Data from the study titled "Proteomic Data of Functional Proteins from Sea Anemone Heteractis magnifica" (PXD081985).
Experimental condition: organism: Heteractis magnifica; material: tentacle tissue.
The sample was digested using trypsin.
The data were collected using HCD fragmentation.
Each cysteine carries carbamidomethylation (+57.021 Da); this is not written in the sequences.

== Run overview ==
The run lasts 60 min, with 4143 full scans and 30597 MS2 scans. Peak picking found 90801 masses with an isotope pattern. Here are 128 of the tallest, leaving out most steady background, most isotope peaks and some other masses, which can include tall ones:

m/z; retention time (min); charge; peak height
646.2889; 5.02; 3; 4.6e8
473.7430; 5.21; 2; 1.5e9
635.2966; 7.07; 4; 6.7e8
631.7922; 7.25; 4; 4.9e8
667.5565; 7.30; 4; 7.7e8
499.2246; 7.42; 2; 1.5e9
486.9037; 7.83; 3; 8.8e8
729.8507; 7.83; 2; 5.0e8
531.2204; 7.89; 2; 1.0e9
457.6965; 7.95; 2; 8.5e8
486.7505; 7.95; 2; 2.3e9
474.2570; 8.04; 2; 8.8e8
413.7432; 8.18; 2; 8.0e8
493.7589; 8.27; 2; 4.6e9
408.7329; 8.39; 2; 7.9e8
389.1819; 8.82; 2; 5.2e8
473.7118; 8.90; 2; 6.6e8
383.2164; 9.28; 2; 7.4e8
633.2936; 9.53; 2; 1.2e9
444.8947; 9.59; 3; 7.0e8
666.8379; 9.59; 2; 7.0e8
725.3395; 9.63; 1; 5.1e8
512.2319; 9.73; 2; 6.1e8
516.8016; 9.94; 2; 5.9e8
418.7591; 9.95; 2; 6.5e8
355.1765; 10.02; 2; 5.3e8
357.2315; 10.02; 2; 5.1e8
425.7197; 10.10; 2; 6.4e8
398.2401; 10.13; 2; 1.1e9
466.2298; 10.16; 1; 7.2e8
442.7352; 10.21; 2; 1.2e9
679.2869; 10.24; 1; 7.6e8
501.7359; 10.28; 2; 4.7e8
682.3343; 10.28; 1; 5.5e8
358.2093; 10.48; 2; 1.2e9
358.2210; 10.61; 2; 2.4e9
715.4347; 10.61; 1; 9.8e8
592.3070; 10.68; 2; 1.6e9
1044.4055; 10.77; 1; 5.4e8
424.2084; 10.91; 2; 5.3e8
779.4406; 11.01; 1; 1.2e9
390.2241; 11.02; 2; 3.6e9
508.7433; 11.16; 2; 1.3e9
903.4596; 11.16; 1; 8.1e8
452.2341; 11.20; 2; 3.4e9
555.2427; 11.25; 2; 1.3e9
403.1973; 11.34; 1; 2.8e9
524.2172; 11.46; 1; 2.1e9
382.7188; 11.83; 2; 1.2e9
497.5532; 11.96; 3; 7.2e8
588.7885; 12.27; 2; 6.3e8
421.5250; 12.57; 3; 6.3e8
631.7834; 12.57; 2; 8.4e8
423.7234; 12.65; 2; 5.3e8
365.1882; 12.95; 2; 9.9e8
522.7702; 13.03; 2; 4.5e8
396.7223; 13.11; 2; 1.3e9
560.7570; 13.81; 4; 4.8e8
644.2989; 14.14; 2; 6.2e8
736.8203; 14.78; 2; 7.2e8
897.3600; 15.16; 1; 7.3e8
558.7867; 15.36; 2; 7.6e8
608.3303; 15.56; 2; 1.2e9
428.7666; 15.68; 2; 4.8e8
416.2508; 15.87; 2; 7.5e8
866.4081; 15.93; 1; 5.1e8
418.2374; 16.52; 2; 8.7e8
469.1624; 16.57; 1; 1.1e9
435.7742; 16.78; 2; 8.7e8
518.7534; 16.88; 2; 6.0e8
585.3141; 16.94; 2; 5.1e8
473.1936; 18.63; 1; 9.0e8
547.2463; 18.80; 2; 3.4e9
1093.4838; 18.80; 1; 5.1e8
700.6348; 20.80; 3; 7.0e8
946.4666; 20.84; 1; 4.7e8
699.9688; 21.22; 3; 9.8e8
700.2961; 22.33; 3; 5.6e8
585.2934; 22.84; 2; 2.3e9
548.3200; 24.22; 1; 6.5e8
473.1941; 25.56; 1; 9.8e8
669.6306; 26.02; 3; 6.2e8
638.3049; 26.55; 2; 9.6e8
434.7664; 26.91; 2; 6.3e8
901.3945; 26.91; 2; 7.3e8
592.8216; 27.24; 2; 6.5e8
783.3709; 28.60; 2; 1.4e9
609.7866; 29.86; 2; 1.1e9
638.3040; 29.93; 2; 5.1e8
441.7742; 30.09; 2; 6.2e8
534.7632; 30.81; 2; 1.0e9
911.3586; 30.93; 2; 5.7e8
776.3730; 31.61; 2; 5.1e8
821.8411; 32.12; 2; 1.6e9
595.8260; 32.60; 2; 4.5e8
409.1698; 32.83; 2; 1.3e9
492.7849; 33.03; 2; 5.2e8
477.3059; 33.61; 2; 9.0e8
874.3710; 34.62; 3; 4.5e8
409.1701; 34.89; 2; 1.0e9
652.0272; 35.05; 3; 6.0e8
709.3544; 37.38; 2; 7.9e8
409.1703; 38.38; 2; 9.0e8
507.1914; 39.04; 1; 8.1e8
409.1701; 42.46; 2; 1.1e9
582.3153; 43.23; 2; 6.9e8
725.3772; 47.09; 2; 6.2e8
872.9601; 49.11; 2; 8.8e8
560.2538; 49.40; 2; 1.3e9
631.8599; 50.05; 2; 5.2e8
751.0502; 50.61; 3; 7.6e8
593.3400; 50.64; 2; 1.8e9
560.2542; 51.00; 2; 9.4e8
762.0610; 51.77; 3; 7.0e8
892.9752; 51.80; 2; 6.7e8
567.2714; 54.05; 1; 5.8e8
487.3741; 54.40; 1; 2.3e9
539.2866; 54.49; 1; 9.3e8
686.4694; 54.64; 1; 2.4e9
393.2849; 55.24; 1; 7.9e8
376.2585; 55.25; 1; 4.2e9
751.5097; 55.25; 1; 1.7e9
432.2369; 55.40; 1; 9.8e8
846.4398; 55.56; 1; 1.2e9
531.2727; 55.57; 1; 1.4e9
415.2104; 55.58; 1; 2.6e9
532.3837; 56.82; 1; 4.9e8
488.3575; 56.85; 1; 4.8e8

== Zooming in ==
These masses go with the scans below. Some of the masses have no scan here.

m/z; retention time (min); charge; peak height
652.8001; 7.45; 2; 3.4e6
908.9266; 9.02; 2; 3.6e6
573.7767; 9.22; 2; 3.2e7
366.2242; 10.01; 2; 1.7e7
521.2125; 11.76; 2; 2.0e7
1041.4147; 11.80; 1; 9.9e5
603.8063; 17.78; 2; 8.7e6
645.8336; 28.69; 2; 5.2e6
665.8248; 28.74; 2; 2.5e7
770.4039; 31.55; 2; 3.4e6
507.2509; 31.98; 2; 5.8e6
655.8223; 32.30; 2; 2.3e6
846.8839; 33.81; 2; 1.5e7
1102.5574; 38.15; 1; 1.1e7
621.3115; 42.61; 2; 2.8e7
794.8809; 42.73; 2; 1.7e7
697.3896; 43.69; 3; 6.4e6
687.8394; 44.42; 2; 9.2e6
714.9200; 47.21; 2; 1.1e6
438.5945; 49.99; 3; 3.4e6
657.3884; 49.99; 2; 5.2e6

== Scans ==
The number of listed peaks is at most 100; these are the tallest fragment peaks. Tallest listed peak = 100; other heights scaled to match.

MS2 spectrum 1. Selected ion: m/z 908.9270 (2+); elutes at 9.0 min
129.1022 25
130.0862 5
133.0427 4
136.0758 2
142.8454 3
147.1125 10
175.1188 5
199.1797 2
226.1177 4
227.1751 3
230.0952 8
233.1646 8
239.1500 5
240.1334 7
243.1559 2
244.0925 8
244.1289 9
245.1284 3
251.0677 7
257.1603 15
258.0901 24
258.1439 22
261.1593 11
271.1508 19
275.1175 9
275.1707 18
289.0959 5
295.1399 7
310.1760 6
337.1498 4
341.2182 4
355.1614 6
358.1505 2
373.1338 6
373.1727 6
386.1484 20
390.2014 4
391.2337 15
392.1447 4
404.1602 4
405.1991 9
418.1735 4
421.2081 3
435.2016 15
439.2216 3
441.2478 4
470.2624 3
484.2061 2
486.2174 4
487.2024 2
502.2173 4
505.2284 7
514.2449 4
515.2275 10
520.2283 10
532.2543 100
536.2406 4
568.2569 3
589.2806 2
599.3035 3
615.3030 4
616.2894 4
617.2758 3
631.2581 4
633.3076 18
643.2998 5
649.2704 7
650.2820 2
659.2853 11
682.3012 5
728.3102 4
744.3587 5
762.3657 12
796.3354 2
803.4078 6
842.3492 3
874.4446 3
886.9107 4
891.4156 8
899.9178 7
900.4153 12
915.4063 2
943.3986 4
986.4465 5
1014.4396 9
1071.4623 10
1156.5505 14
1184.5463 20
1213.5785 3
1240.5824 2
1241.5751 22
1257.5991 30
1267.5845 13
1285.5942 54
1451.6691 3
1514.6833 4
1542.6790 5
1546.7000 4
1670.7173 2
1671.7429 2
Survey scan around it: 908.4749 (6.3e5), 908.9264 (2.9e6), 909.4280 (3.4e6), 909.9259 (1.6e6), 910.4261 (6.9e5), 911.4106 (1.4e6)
ID: GGRPACENTAGLTPCQK 0.99
Interpreted peaks: y1-H2O at 129.1022, y1-NH3 at 130.0862, imm C(cam) at 133.0427, y1 at 147.1125, internal PC-CO at 230.0952, a3 at 243.1559, internal EN at 244.0925, y2-H2O at 257.1603, internal PC at 258.0901, y2-NH3 at 258.1439, b3 at 271.1508, y2 at 275.1707, internal CQ at 289.0959, internal PCQ at 386.1484, y3-NH3 at 418.1735, y3 at 435.2016, y4-H2O at 514.2449, y4-NH3 at 515.2275, y4 at 532.2543, y5 at 633.3076, b13 2+ at 643.2998, b7 at 728.3102, y7 at 803.4078, b8 at 842.3492, y8 at 874.4446, prec-H2O 2+ at 899.9178, prec-NH3 2+ at 900.4153, a9 at 915.4063, b9 at 943.3986, a10 at 986.4465, b10 at 1014.4396, b11 at 1071.4623, a12 at 1156.5505, b12 at 1184.5463, a13 at 1257.5991, b13-H2O at 1267.5845, b13 at 1285.5942, a15 at 1514.6833, b15 at 1542.6790, y14 at 1546.7000

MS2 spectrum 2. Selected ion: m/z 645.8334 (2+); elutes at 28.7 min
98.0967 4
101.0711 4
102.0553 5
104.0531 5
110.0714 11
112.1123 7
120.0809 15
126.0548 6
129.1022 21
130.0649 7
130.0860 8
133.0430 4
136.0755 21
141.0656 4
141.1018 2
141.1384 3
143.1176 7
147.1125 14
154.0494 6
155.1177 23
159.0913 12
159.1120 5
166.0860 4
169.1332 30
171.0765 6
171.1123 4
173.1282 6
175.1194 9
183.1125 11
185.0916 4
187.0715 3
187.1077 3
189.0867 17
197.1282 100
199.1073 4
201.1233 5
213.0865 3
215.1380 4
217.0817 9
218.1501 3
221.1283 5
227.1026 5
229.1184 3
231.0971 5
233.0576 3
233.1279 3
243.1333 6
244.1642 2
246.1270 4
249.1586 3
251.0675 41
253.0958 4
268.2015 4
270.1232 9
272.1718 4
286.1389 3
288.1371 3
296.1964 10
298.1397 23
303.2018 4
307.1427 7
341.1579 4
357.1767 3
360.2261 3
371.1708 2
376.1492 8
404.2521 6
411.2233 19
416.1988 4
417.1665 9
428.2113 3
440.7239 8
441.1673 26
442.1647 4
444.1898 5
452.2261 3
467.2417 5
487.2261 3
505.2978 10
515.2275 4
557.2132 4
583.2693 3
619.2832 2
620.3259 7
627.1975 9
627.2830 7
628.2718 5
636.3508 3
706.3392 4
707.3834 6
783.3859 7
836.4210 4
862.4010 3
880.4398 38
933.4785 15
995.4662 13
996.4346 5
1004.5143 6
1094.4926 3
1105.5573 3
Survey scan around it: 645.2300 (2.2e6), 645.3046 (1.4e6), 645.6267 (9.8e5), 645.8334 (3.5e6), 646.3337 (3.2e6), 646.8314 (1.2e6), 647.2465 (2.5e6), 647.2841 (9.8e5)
ID: [Delta:H(2)C(2)]-LGVDPYDTTGVK 0.85 / none of these 0.15
Interpreted peaks: a1 at 112.1123, y1-H2O at 129.1022, y1-NH3 at 130.0860, imm Y at 136.0755, y1 at 147.1125, a2 at 169.1332, b2 at 197.1282, a3 at 268.2015, b3 at 296.1964, y3 at 303.2018, internal DPY at 376.1492, y4 at 404.2521, b4 at 411.2233, y8 2+ at 440.7239, y5 at 505.2978, y6 at 620.3259, y7 at 783.3859, y8 at 880.4398, y9 at 995.4662

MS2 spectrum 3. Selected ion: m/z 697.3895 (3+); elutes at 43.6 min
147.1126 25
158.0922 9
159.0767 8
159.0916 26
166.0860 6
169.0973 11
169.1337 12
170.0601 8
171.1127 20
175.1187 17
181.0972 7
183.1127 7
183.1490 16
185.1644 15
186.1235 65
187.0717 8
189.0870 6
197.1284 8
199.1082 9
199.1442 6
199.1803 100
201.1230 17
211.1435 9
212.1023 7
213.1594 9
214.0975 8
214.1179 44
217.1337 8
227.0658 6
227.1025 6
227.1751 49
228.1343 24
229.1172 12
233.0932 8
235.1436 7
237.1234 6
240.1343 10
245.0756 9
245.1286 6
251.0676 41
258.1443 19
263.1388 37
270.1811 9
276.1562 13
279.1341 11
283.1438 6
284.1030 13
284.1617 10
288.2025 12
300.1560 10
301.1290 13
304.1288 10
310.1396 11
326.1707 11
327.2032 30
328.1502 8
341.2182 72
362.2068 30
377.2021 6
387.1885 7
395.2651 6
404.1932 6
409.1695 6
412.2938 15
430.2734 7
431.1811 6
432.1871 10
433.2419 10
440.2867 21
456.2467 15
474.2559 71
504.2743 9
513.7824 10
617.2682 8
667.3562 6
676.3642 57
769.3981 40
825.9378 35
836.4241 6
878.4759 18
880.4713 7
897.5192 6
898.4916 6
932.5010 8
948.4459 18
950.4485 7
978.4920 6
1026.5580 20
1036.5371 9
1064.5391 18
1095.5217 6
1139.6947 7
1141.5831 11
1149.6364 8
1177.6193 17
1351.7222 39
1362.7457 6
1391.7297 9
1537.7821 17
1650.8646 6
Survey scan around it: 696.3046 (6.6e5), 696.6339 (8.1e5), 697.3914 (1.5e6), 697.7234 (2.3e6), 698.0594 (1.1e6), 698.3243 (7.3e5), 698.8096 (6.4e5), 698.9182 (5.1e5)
ID: unknown

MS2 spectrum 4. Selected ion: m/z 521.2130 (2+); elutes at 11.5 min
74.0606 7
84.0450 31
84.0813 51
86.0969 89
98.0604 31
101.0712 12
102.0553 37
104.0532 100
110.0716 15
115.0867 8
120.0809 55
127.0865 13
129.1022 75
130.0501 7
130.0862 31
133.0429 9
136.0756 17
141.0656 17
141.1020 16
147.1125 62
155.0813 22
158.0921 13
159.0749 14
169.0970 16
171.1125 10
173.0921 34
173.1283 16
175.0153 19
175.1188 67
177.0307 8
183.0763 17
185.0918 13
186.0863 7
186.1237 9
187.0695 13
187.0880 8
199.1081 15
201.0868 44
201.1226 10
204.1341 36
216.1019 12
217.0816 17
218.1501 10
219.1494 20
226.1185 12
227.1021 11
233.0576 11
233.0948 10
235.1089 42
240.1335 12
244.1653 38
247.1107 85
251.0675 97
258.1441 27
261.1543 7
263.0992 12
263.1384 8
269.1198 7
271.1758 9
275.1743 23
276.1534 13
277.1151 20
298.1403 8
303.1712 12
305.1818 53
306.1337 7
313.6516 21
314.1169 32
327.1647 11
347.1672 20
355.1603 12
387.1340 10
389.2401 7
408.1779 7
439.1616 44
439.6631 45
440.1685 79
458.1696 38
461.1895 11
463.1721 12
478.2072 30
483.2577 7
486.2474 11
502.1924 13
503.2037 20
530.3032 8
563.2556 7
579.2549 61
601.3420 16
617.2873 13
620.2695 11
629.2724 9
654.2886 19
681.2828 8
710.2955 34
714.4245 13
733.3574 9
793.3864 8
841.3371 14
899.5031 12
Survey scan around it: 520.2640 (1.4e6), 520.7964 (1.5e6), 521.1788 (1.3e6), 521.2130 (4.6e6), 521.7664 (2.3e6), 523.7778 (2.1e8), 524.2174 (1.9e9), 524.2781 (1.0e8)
ID: EAMMTMGDR 0.99
Interpreted peaks: imm T at 74.0606, imm E-H2O at 84.0450, a1 at 102.0553, imm M at 104.0532, y1-NH3 at 158.0921, a2 at 173.0921, y1 at 175.1188, b2-H2O at 183.0763, b2 at 201.0868, b3-H2O at 314.1169, y3 at 347.1672, b4 at 463.1721, y4 at 478.2072, y5 at 579.2549, y6 at 710.2955, y7 at 841.3371

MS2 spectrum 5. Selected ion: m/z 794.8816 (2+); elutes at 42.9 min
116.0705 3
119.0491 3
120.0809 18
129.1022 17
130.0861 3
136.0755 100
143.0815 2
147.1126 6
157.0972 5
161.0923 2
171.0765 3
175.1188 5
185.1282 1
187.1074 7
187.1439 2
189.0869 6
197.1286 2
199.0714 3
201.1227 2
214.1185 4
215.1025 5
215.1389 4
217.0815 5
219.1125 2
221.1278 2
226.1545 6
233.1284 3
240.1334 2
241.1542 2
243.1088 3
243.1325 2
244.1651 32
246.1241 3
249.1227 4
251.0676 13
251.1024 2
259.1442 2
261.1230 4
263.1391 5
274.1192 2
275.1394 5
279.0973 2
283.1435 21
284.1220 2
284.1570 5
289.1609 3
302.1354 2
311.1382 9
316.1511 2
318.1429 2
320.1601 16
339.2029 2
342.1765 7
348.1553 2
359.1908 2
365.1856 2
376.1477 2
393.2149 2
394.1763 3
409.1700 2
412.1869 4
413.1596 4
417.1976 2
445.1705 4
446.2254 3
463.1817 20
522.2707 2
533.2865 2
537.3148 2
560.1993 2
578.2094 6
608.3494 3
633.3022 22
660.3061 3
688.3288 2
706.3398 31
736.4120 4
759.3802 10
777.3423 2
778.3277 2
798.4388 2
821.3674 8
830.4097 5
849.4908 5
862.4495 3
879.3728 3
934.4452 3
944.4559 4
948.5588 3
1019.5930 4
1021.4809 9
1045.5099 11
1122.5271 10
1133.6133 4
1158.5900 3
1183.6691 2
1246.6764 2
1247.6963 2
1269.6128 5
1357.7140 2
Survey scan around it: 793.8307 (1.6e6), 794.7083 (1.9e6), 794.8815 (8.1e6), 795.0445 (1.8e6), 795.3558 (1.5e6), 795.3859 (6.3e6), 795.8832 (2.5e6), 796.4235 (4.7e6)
ID: DVSEITNAPEMLGGR 0.90
Interpreted peaks: y1 at 175.1188, a2 at 187.1074, b2 at 215.1025, b3-H2O at 284.1220, y3 at 289.1609, b3 at 302.1354, y5 at 533.2865, y7 at 759.3802, y8 at 830.4097, y9 at 944.4559, y10 at 1045.5099, y11 at 1158.5900, y12-H2O at 1269.6128

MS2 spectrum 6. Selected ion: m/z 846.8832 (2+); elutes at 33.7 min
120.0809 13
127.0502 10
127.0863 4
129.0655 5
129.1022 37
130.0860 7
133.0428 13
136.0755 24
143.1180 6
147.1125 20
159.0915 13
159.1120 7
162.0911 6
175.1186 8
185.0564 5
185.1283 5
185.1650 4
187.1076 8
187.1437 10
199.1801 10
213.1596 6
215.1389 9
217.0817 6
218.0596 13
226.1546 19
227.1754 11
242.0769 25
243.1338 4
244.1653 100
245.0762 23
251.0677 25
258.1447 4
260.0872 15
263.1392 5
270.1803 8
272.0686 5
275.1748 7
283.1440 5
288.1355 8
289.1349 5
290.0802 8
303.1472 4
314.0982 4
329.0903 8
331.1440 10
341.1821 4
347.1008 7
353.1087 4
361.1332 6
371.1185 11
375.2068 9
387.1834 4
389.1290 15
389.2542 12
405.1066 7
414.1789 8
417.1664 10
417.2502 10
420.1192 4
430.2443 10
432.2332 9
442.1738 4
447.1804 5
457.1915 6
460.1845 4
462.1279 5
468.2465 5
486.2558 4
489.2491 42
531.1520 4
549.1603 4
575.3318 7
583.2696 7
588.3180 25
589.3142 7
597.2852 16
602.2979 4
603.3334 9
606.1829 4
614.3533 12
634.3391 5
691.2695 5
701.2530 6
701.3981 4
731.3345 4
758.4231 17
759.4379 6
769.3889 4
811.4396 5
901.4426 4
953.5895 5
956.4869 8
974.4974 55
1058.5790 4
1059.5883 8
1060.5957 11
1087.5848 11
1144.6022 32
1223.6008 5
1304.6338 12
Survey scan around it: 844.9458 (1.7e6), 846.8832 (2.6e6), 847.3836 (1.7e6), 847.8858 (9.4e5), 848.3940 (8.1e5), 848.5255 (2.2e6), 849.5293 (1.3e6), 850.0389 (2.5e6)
ID: GSDECGIESGIVGGMPK 0.99
Interpreted peaks: b2-H2O at 127.0502, y1-H2O at 129.1022, y1-NH3 at 130.0860, imm C(cam) at 133.0428, y1 at 147.1125, internal IV-CO at 185.1650, internal IV at 213.1596, internal IE-CO at 215.1389, internal ES at 217.0817, internal CG at 218.0596, y2-H2O at 226.1546, b3-H2O at 242.0769, internal IE at 243.1338, y2 at 244.1653, internal DE at 245.0762, internal SGI at 258.1447, b3 at 260.0872, internal GIV at 270.1803, internal EC-H2O at 272.0686, internal EC at 290.0802, internal ECG-H2O at 329.0903, internal CGI at 331.1440, internal ECG at 347.1008, a4 at 361.1332, b4-H2O at 371.1185, y3 at 375.2068, b4 at 389.1290, internal DEC at 405.1066, internal ECGI at 460.1845, internal DECG at 462.1279, y5 at 489.2491, b5-H2O at 531.1520, b5 at 549.1603, y6 at 588.3180, b6 at 606.1829, b7-H2O at 701.2530, y7 at 701.3981, y8 at 758.4231, y10-H2O at 956.4869, y10 at 974.4974, y11 at 1087.5848, y12 at 1144.6022, y13 at 1304.6338

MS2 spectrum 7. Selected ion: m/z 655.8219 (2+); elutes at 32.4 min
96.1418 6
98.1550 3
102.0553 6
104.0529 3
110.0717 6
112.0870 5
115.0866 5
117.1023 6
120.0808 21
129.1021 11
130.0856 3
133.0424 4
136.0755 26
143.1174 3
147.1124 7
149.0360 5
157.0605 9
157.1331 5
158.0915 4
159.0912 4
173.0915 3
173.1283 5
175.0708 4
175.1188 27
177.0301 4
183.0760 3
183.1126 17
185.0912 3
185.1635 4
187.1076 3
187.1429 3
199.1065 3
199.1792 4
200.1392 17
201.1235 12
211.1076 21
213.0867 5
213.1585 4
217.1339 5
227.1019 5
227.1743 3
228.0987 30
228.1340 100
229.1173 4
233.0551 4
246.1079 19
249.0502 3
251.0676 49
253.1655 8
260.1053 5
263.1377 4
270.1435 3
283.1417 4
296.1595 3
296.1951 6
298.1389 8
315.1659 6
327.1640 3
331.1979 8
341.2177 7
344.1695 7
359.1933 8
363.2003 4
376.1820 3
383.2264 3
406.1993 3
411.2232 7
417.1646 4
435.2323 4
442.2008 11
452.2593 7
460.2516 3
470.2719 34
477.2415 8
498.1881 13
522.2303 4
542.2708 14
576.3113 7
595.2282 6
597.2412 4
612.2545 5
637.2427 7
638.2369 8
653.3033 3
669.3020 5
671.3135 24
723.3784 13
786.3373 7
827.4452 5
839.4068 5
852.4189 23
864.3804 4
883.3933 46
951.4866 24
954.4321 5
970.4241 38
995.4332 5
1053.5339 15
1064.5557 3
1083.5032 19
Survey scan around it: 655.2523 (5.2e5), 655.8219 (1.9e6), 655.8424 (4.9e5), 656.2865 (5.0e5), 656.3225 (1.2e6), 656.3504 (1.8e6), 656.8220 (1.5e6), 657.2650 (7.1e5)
ID: LNISPDEGFYR 0.95
Interpreted peaks: imm E at 102.0553, imm R-NH3 at 112.0870, imm F at 120.0808, imm Y at 136.0755, y1-NH3 at 158.0915, y1 at 175.1188, a2 at 200.1392, b2-NH3 at 211.1076, b2 at 228.1340, internal NIS at 315.1659, b3 at 341.2177, b4-NH3 at 411.2232, y7 2+ at 442.2008, y4 at 542.2708, y5-H2O at 653.3033, y5 at 671.3135, y6 at 786.3373, y7 at 883.3933, y8 at 970.4241, y9 at 1083.5032

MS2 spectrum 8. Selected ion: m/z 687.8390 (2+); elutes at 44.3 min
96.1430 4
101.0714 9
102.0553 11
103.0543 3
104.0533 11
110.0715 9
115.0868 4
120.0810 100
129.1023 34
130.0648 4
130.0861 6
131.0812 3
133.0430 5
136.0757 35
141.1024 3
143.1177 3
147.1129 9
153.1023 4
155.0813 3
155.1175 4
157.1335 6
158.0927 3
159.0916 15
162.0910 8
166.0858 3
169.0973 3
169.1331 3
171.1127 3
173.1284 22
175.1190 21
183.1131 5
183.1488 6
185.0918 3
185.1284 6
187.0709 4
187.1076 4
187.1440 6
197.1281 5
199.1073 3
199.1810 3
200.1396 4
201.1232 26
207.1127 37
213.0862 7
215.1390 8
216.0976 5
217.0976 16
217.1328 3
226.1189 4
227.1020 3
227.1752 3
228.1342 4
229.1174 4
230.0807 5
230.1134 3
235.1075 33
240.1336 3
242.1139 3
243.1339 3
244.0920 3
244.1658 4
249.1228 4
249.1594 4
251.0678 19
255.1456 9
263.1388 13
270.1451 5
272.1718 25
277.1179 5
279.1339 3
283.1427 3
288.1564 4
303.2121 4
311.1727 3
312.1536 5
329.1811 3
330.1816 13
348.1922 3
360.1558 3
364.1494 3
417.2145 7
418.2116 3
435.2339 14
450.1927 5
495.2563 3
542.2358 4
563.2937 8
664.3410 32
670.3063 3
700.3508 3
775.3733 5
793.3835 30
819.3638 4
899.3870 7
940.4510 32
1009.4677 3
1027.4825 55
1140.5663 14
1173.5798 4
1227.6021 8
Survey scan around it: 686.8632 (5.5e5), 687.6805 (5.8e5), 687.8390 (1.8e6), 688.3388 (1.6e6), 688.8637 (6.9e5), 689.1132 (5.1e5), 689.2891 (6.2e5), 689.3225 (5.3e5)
ID: FSLSFETQYPR 0.99
Interpreted peaks: imm Q at 101.0714, imm E at 102.0553, imm F at 120.0810, imm Y at 136.0757, y1-NH3 at 158.0927, internal SL-CO at 173.1284, y1 at 175.1190, internal SL-H2O at 183.1131, internal SL at 201.1232, a2 at 207.1127, b2-H2O at 217.0976, internal TQ at 230.1134, b2 at 235.1075, internal FE-CO at 249.1228, y2-NH3 at 255.1456, internal SLS-H2O at 270.1451, y2 at 272.1718, internal FE at 277.1179, internal SLS at 288.1564, b3-H2O at 330.1816, b3 at 348.1922, internal SFE at 364.1494, b4-H2O at 417.2145, y3-NH3 at 418.2116, y3 at 435.2339, y4 at 563.2937, y5 at 664.3410, y6-H2O at 775.3733, y6 at 793.3835, y8-H2O at 1009.4677, y8 at 1027.4825, y9 at 1140.5663, y10 at 1227.6021

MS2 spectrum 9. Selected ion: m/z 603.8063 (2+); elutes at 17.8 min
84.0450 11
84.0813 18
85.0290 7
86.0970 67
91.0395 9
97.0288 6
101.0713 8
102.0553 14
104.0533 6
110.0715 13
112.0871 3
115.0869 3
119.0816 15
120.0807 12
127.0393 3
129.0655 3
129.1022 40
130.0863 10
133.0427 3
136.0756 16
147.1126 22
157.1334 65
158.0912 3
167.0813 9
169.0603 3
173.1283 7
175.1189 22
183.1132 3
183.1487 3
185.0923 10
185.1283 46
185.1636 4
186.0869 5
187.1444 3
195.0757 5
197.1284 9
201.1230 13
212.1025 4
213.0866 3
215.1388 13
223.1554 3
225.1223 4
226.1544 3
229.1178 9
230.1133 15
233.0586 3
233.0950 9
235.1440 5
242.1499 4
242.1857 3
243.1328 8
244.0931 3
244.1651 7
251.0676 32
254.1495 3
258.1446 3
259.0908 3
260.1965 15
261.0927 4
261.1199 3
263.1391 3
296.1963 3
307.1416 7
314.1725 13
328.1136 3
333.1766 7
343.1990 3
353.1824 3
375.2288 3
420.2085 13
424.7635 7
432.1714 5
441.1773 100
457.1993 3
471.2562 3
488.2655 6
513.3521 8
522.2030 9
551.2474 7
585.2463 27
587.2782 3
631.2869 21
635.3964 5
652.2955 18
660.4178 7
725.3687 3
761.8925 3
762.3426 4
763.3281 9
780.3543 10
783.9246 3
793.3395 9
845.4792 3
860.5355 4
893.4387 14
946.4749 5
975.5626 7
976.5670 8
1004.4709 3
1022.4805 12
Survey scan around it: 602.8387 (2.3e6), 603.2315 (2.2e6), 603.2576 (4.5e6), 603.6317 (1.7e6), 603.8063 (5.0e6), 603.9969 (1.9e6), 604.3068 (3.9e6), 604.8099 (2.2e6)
ID: no confident match

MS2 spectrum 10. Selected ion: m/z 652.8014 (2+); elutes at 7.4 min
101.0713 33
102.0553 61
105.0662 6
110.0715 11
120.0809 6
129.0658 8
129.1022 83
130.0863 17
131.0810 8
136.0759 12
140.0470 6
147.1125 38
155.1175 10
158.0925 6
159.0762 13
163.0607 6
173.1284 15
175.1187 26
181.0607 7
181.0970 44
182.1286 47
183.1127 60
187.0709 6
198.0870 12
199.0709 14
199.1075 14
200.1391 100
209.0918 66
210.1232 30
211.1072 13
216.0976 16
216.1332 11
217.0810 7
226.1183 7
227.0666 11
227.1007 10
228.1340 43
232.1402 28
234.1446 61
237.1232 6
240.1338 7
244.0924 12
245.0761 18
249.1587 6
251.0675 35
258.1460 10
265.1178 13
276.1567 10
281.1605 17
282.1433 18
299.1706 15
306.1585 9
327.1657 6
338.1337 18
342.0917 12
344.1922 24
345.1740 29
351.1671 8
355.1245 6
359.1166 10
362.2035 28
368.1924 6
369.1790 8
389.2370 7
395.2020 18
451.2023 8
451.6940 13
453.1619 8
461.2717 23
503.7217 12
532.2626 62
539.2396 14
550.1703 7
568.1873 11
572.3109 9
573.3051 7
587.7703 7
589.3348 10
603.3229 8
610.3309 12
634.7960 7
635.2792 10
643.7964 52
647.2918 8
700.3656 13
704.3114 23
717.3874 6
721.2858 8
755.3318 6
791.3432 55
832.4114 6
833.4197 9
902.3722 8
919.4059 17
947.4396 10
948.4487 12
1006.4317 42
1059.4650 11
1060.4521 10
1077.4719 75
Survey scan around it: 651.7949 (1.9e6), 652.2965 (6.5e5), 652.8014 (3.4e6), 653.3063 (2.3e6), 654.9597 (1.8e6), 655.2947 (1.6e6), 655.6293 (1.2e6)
ID: QVASQSGDHYGR 0.99
Interpreted peaks: a1 at 101.0713, imm H at 110.0715, internal AS-CO at 131.0810, imm Y at 136.0759, y1-NH3 at 158.0925, internal AS at 159.0762, y1 at 175.1187, internal SQ-H2O at 198.0870, a2 at 200.1391, b2-H2O at 210.1232, b2-NH3 at 211.1072, internal SQ at 216.0976, b2 at 228.1340, y2 at 232.1402, internal VAS-H2O at 240.1338, internal VAS at 258.1460, b3-H2O at 281.1605, b3-NH3 at 282.1433, b3 at 299.1706, b4-H2O at 368.1924, b4-NH3 at 369.1790, y3 at 395.2020, y8-H2O 2+ at 451.2023, y8-NH3 2+ at 451.6940, y9 2+ at 503.7217, y4 at 532.2626, y10 2+ at 539.2396, prec-H2O 2+ at 643.7964, y5 at 647.2918, y6 at 704.3114, b8-H2O at 755.3318, y7 at 791.3432, y8-NH3 at 902.3722, y8 at 919.4059, y9 at 1006.4317, y10-H2O at 1059.4650, y10-NH3 at 1060.4521, y10 at 1077.4719

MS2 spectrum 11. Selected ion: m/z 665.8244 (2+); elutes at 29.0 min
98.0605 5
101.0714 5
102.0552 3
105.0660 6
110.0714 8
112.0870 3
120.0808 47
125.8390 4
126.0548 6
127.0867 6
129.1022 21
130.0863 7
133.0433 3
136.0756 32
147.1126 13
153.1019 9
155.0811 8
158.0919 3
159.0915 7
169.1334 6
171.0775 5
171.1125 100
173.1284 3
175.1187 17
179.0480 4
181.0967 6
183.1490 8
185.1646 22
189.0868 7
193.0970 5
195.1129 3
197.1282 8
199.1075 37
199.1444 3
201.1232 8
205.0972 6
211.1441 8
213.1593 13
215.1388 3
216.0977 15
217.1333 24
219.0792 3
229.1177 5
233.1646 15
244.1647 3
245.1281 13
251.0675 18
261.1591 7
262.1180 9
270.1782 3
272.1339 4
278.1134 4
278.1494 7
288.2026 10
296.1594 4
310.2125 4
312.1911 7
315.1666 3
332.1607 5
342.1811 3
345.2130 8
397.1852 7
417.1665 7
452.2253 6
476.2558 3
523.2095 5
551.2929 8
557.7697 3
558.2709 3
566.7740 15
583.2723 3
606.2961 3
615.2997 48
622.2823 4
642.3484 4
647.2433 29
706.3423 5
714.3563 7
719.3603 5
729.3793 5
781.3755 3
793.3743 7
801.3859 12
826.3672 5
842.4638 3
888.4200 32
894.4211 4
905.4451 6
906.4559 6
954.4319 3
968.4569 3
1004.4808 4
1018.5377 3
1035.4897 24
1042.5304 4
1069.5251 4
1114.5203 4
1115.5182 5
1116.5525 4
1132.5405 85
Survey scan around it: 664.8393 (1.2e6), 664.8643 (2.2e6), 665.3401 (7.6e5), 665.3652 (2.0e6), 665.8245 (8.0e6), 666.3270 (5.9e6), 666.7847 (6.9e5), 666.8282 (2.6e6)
ID: TPPFSSYVYNR 0.99
Interpreted peaks: imm R-NH3 at 112.0870, imm F at 120.0808, imm Y at 136.0756, y1-NH3 at 158.0919, a2 at 171.1125, y1 at 175.1187, b2-H2O at 181.0967, internal PP at 195.1129, b2 at 199.1075, internal PF-CO at 217.1333, internal PF at 245.1281, y2-NH3 at 272.1339, internal YN at 278.1134, b3-H2O at 278.1494, b3 at 296.1594, internal PFS at 332.1607, internal PPF at 342.1811, y3 at 452.2253, y4 at 551.2929, y9-H2O 2+ at 557.7697, y9-H2O 2+ M+1 at 558.2709, y9 2+ at 566.7740, y10-H2O 2+ at 606.2961, y10 2+ at 615.2997, y5 at 714.3563, y6 at 801.3859, y7 at 888.4200, y8 at 1035.4897, y9-H2O at 1114.5203, y9-NH3 at 1115.5182, y9 at 1132.5405

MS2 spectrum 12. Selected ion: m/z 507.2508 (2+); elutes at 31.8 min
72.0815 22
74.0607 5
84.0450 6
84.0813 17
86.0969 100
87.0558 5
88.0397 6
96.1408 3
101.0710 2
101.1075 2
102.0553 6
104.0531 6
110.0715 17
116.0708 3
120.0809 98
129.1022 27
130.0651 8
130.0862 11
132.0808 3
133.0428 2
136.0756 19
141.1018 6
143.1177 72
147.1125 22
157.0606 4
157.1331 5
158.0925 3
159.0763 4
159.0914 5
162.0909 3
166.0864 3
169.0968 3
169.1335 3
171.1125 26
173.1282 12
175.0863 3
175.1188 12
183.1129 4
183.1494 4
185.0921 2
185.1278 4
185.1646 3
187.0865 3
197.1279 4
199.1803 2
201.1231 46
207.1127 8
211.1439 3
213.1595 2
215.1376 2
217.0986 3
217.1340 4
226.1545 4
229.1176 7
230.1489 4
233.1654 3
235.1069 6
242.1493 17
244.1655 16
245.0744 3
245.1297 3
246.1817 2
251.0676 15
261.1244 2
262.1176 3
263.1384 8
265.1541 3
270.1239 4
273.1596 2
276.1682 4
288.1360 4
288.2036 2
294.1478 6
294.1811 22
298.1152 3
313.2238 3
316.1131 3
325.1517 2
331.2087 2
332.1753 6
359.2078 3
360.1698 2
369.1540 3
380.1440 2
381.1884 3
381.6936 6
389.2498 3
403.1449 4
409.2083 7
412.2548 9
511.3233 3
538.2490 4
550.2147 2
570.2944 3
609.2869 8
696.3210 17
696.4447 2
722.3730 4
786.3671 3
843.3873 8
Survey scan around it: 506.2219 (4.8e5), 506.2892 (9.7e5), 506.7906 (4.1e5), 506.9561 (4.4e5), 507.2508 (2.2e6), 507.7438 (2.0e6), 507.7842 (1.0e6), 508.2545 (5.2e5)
ID: GLFSAEDFK 0.99
Interpreted peaks: imm E-H2O at 84.0450, imm K-NH3 at 84.0813, imm L/I at 86.0969, imm D at 88.0397, imm K at 101.1075, imm E at 102.0553, imm F at 120.0809, y1-H2O at 129.1022, y1-NH3 at 130.0862, a2 at 143.1177, y1 at 147.1125, internal SA at 159.0763, b2 at 171.1125, internal FS-CO at 207.1127, internal FS-H2O at 217.0986, internal FS at 235.1069, internal ED at 245.0744, y2-H2O at 276.1682, y2 at 294.1811, internal AED at 316.1131, internal SAED at 403.1449, y3 at 409.2083, y4 at 538.2490, y5 at 609.2869, y6 at 696.3210, y7 at 843.3873

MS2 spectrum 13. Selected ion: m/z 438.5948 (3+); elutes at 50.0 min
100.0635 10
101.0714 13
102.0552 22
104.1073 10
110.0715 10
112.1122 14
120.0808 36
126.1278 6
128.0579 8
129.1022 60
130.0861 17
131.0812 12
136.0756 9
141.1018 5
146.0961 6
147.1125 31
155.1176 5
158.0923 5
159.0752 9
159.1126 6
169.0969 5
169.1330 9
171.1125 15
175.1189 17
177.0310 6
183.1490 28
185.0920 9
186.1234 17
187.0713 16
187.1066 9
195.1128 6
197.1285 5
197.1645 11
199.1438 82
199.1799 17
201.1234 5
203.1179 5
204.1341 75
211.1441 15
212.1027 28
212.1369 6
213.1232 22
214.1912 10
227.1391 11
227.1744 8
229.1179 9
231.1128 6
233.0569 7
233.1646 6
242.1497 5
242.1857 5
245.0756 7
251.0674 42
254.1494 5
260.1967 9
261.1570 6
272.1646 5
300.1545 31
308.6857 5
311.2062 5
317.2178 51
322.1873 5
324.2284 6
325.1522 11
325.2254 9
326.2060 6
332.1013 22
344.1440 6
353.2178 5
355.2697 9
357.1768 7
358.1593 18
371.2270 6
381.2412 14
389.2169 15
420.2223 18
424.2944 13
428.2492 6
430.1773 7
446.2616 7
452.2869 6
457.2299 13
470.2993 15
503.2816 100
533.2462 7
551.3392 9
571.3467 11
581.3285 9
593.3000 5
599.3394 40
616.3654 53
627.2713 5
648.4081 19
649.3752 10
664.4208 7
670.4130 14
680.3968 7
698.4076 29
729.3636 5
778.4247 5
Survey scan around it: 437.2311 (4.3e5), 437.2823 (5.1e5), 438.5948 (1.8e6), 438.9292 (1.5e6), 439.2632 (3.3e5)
ID: KILDEVLGELGK 0.99
Interpreted peaks: imm E at 102.0552, y1-H2O at 129.1022, y1-NH3 at 130.0861, y1 at 147.1125, y3 2+ at 159.1126, b3-H2O 2+ at 169.1330, y2-H2O at 186.1234, y2-NH3 at 187.1066, y2 at 204.1341, a2 at 214.1912, b4-NH3 2+ at 227.1391, b2 at 242.1857, internal LGE at 300.1545, y6 2+ at 308.6857, y3 at 317.2178, internal DEV at 344.1440, b3 at 355.2697, internal GELG at 357.1768, internal LDE at 358.1593, y4-H2O at 428.2492, y4 at 446.2616, b4-H2O at 452.2869, internal LDEV at 457.2299, b4 at 470.2993, y5 at 503.2816, a5 at 571.3467, b5-H2O at 581.3285, b5 at 599.3394, y6 at 616.3654, a6 at 670.4130, b6-H2O at 680.3968, b6 at 698.4076

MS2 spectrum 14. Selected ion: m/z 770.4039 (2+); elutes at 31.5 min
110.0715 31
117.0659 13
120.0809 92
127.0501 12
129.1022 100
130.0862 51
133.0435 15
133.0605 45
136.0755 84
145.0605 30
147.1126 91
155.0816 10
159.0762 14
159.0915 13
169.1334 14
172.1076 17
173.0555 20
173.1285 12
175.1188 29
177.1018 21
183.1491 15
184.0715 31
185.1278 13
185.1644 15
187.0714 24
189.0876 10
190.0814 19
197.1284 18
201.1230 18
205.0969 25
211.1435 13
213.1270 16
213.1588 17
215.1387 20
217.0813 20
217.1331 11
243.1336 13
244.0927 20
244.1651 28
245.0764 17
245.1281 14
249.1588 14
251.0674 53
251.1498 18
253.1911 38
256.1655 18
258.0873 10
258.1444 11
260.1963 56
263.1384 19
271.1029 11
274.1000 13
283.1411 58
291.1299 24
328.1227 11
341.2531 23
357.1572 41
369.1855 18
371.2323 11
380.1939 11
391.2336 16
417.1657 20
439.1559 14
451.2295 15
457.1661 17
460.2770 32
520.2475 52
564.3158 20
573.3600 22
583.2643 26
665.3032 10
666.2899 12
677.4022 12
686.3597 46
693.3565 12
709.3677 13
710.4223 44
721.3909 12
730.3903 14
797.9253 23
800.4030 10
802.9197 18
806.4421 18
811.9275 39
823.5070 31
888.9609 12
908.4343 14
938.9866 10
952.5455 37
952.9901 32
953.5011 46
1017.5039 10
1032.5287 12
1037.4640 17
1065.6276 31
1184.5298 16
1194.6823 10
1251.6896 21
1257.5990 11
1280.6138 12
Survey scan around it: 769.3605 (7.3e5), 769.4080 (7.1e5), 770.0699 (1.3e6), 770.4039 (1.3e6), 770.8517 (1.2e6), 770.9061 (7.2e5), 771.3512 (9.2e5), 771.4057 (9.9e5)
ID: GSGSGELEIHLAEIK 0.99
Interpreted peaks: imm H at 110.0715, a2 at 117.0659, b2-H2O at 127.0501, y1-H2O at 129.1022, y1-NH3 at 130.0862, b2 at 145.0605, y1 at 147.1126, b3-H2O at 184.0715, y2 at 260.1963, b4-H2O at 271.1029, b5-H2O at 328.1227, y3-H2O at 371.2323, internal EIH at 380.1939, internal HLAE at 451.2295, b6-H2O at 457.1661, y4 at 460.2770, y5 at 573.3600, y6 at 710.4223, y7 at 823.5070, y8 at 952.5455, y9 at 1065.6276, y10 at 1194.6823, y11 at 1251.6896, b13 at 1280.6138

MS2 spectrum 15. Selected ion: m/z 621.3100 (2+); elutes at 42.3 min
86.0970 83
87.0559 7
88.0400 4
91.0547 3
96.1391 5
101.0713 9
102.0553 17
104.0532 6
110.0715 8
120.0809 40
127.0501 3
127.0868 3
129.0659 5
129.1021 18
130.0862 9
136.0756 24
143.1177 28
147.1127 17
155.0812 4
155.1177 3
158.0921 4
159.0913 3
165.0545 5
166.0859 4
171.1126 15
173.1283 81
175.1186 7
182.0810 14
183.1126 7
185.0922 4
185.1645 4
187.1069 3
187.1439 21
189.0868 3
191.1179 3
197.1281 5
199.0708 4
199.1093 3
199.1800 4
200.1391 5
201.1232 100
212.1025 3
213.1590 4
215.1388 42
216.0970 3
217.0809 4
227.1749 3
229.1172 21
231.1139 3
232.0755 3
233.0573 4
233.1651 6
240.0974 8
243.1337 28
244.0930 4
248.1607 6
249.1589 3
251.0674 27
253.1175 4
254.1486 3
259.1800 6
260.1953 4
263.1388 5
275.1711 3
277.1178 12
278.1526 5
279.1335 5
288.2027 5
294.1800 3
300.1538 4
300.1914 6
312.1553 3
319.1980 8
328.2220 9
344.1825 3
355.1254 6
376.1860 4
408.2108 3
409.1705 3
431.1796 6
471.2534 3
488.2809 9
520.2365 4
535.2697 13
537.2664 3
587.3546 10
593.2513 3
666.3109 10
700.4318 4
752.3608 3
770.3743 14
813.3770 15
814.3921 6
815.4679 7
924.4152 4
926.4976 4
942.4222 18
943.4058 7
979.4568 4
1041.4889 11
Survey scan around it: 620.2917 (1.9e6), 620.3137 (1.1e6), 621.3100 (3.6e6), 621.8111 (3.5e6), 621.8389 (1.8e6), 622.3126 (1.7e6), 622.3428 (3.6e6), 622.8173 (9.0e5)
ID: SLVEFMSEATK 0.99
Interpreted peaks: imm L/I at 86.0970, imm E at 102.0553, imm M at 104.0532, imm F at 120.0809, y1-H2O at 129.1021, y1-NH3 at 130.0862, y1 at 147.1127, a2 at 173.1283, b2-H2O at 183.1126, internal LV-CO at 185.1645, internal SE-CO at 189.0868, internal SE-H2O at 199.0708, b2 at 201.1232, internal LV at 213.1590, internal SE at 217.0809, internal VE at 229.1172, y2 at 248.1607, internal EF at 277.1178, b3 at 300.1914, y3 at 319.1980, internal VEF at 376.1860, y5 at 535.2697, y6 at 666.3109, y7 at 813.3770, y8-H2O at 924.4152, y8 at 942.4222, y9 at 1041.4889

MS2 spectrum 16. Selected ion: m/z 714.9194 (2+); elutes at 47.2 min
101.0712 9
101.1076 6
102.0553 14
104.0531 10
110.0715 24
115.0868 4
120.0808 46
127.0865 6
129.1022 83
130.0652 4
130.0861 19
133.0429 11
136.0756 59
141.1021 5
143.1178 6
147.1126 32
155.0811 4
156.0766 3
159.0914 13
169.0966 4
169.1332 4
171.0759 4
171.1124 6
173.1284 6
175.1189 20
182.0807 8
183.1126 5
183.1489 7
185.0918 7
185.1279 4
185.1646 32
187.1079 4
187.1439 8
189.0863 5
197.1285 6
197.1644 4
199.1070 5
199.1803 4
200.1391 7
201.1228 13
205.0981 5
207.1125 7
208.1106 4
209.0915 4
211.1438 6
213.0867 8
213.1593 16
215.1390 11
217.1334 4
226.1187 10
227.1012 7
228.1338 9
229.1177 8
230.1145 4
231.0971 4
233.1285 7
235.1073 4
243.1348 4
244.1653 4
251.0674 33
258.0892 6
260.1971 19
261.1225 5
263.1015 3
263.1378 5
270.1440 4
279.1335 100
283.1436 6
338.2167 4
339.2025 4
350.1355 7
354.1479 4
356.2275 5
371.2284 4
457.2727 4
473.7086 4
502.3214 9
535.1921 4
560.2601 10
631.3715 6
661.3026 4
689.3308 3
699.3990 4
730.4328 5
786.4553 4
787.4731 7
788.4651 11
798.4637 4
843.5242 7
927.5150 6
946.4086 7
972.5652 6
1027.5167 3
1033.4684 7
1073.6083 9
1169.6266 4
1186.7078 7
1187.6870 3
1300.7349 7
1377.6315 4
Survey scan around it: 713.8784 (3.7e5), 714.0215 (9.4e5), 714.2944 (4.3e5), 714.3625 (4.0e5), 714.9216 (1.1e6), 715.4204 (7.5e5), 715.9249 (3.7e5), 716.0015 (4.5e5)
ID: KNLTELVELELK 0.99
Interpreted peaks: a1 at 101.1076, imm E at 102.0553, y1-H2O at 129.1022, y1-NH3 at 130.0861, y1 at 147.1126, b2-NH3 at 226.1187, y2 at 260.1971, b3-H2O at 338.2167, b3-NH3 at 339.2025, b3 at 356.2275, y3-H2O at 371.2284, b4 at 457.2727, y4 at 502.3214, y5 at 631.3715, b6 at 699.3990, y6 at 730.4328, b7 at 798.4637, y7 at 843.5242, b8 at 927.5150, y8 at 972.5652, y9 at 1073.6083, b10 at 1169.6266, y10 at 1186.7078, y11 at 1300.7349

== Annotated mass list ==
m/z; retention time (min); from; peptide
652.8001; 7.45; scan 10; QVASQSGDHYGR
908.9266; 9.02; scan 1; GGRPACENTAGLTPCQK
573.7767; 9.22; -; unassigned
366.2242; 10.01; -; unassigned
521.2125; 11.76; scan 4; EAMMTMGDR
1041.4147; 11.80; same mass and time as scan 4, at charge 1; EAMMTMGDR
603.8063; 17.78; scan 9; unassigned
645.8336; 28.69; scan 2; [Delta:H(2)C(2)]-LGVDPYDTTGVK
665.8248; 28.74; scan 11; TPPFSSYVYNR
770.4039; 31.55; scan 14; GSGSGELEIHLAEIK
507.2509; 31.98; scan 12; GLFSAEDFK
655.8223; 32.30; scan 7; LNISPDEGFYR
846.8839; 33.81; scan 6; GSDECGIESGIVGGMPK
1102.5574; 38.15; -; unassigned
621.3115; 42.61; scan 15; SLVEFMSEATK
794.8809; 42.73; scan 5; DVSEITNAPEMLGGR
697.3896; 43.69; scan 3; unassigned
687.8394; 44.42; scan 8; FSLSFETQYPR
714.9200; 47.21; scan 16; KNLTELVELELK
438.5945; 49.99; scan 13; KILDEVLGELGK
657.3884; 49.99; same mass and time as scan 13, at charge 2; KILDEVLGELGK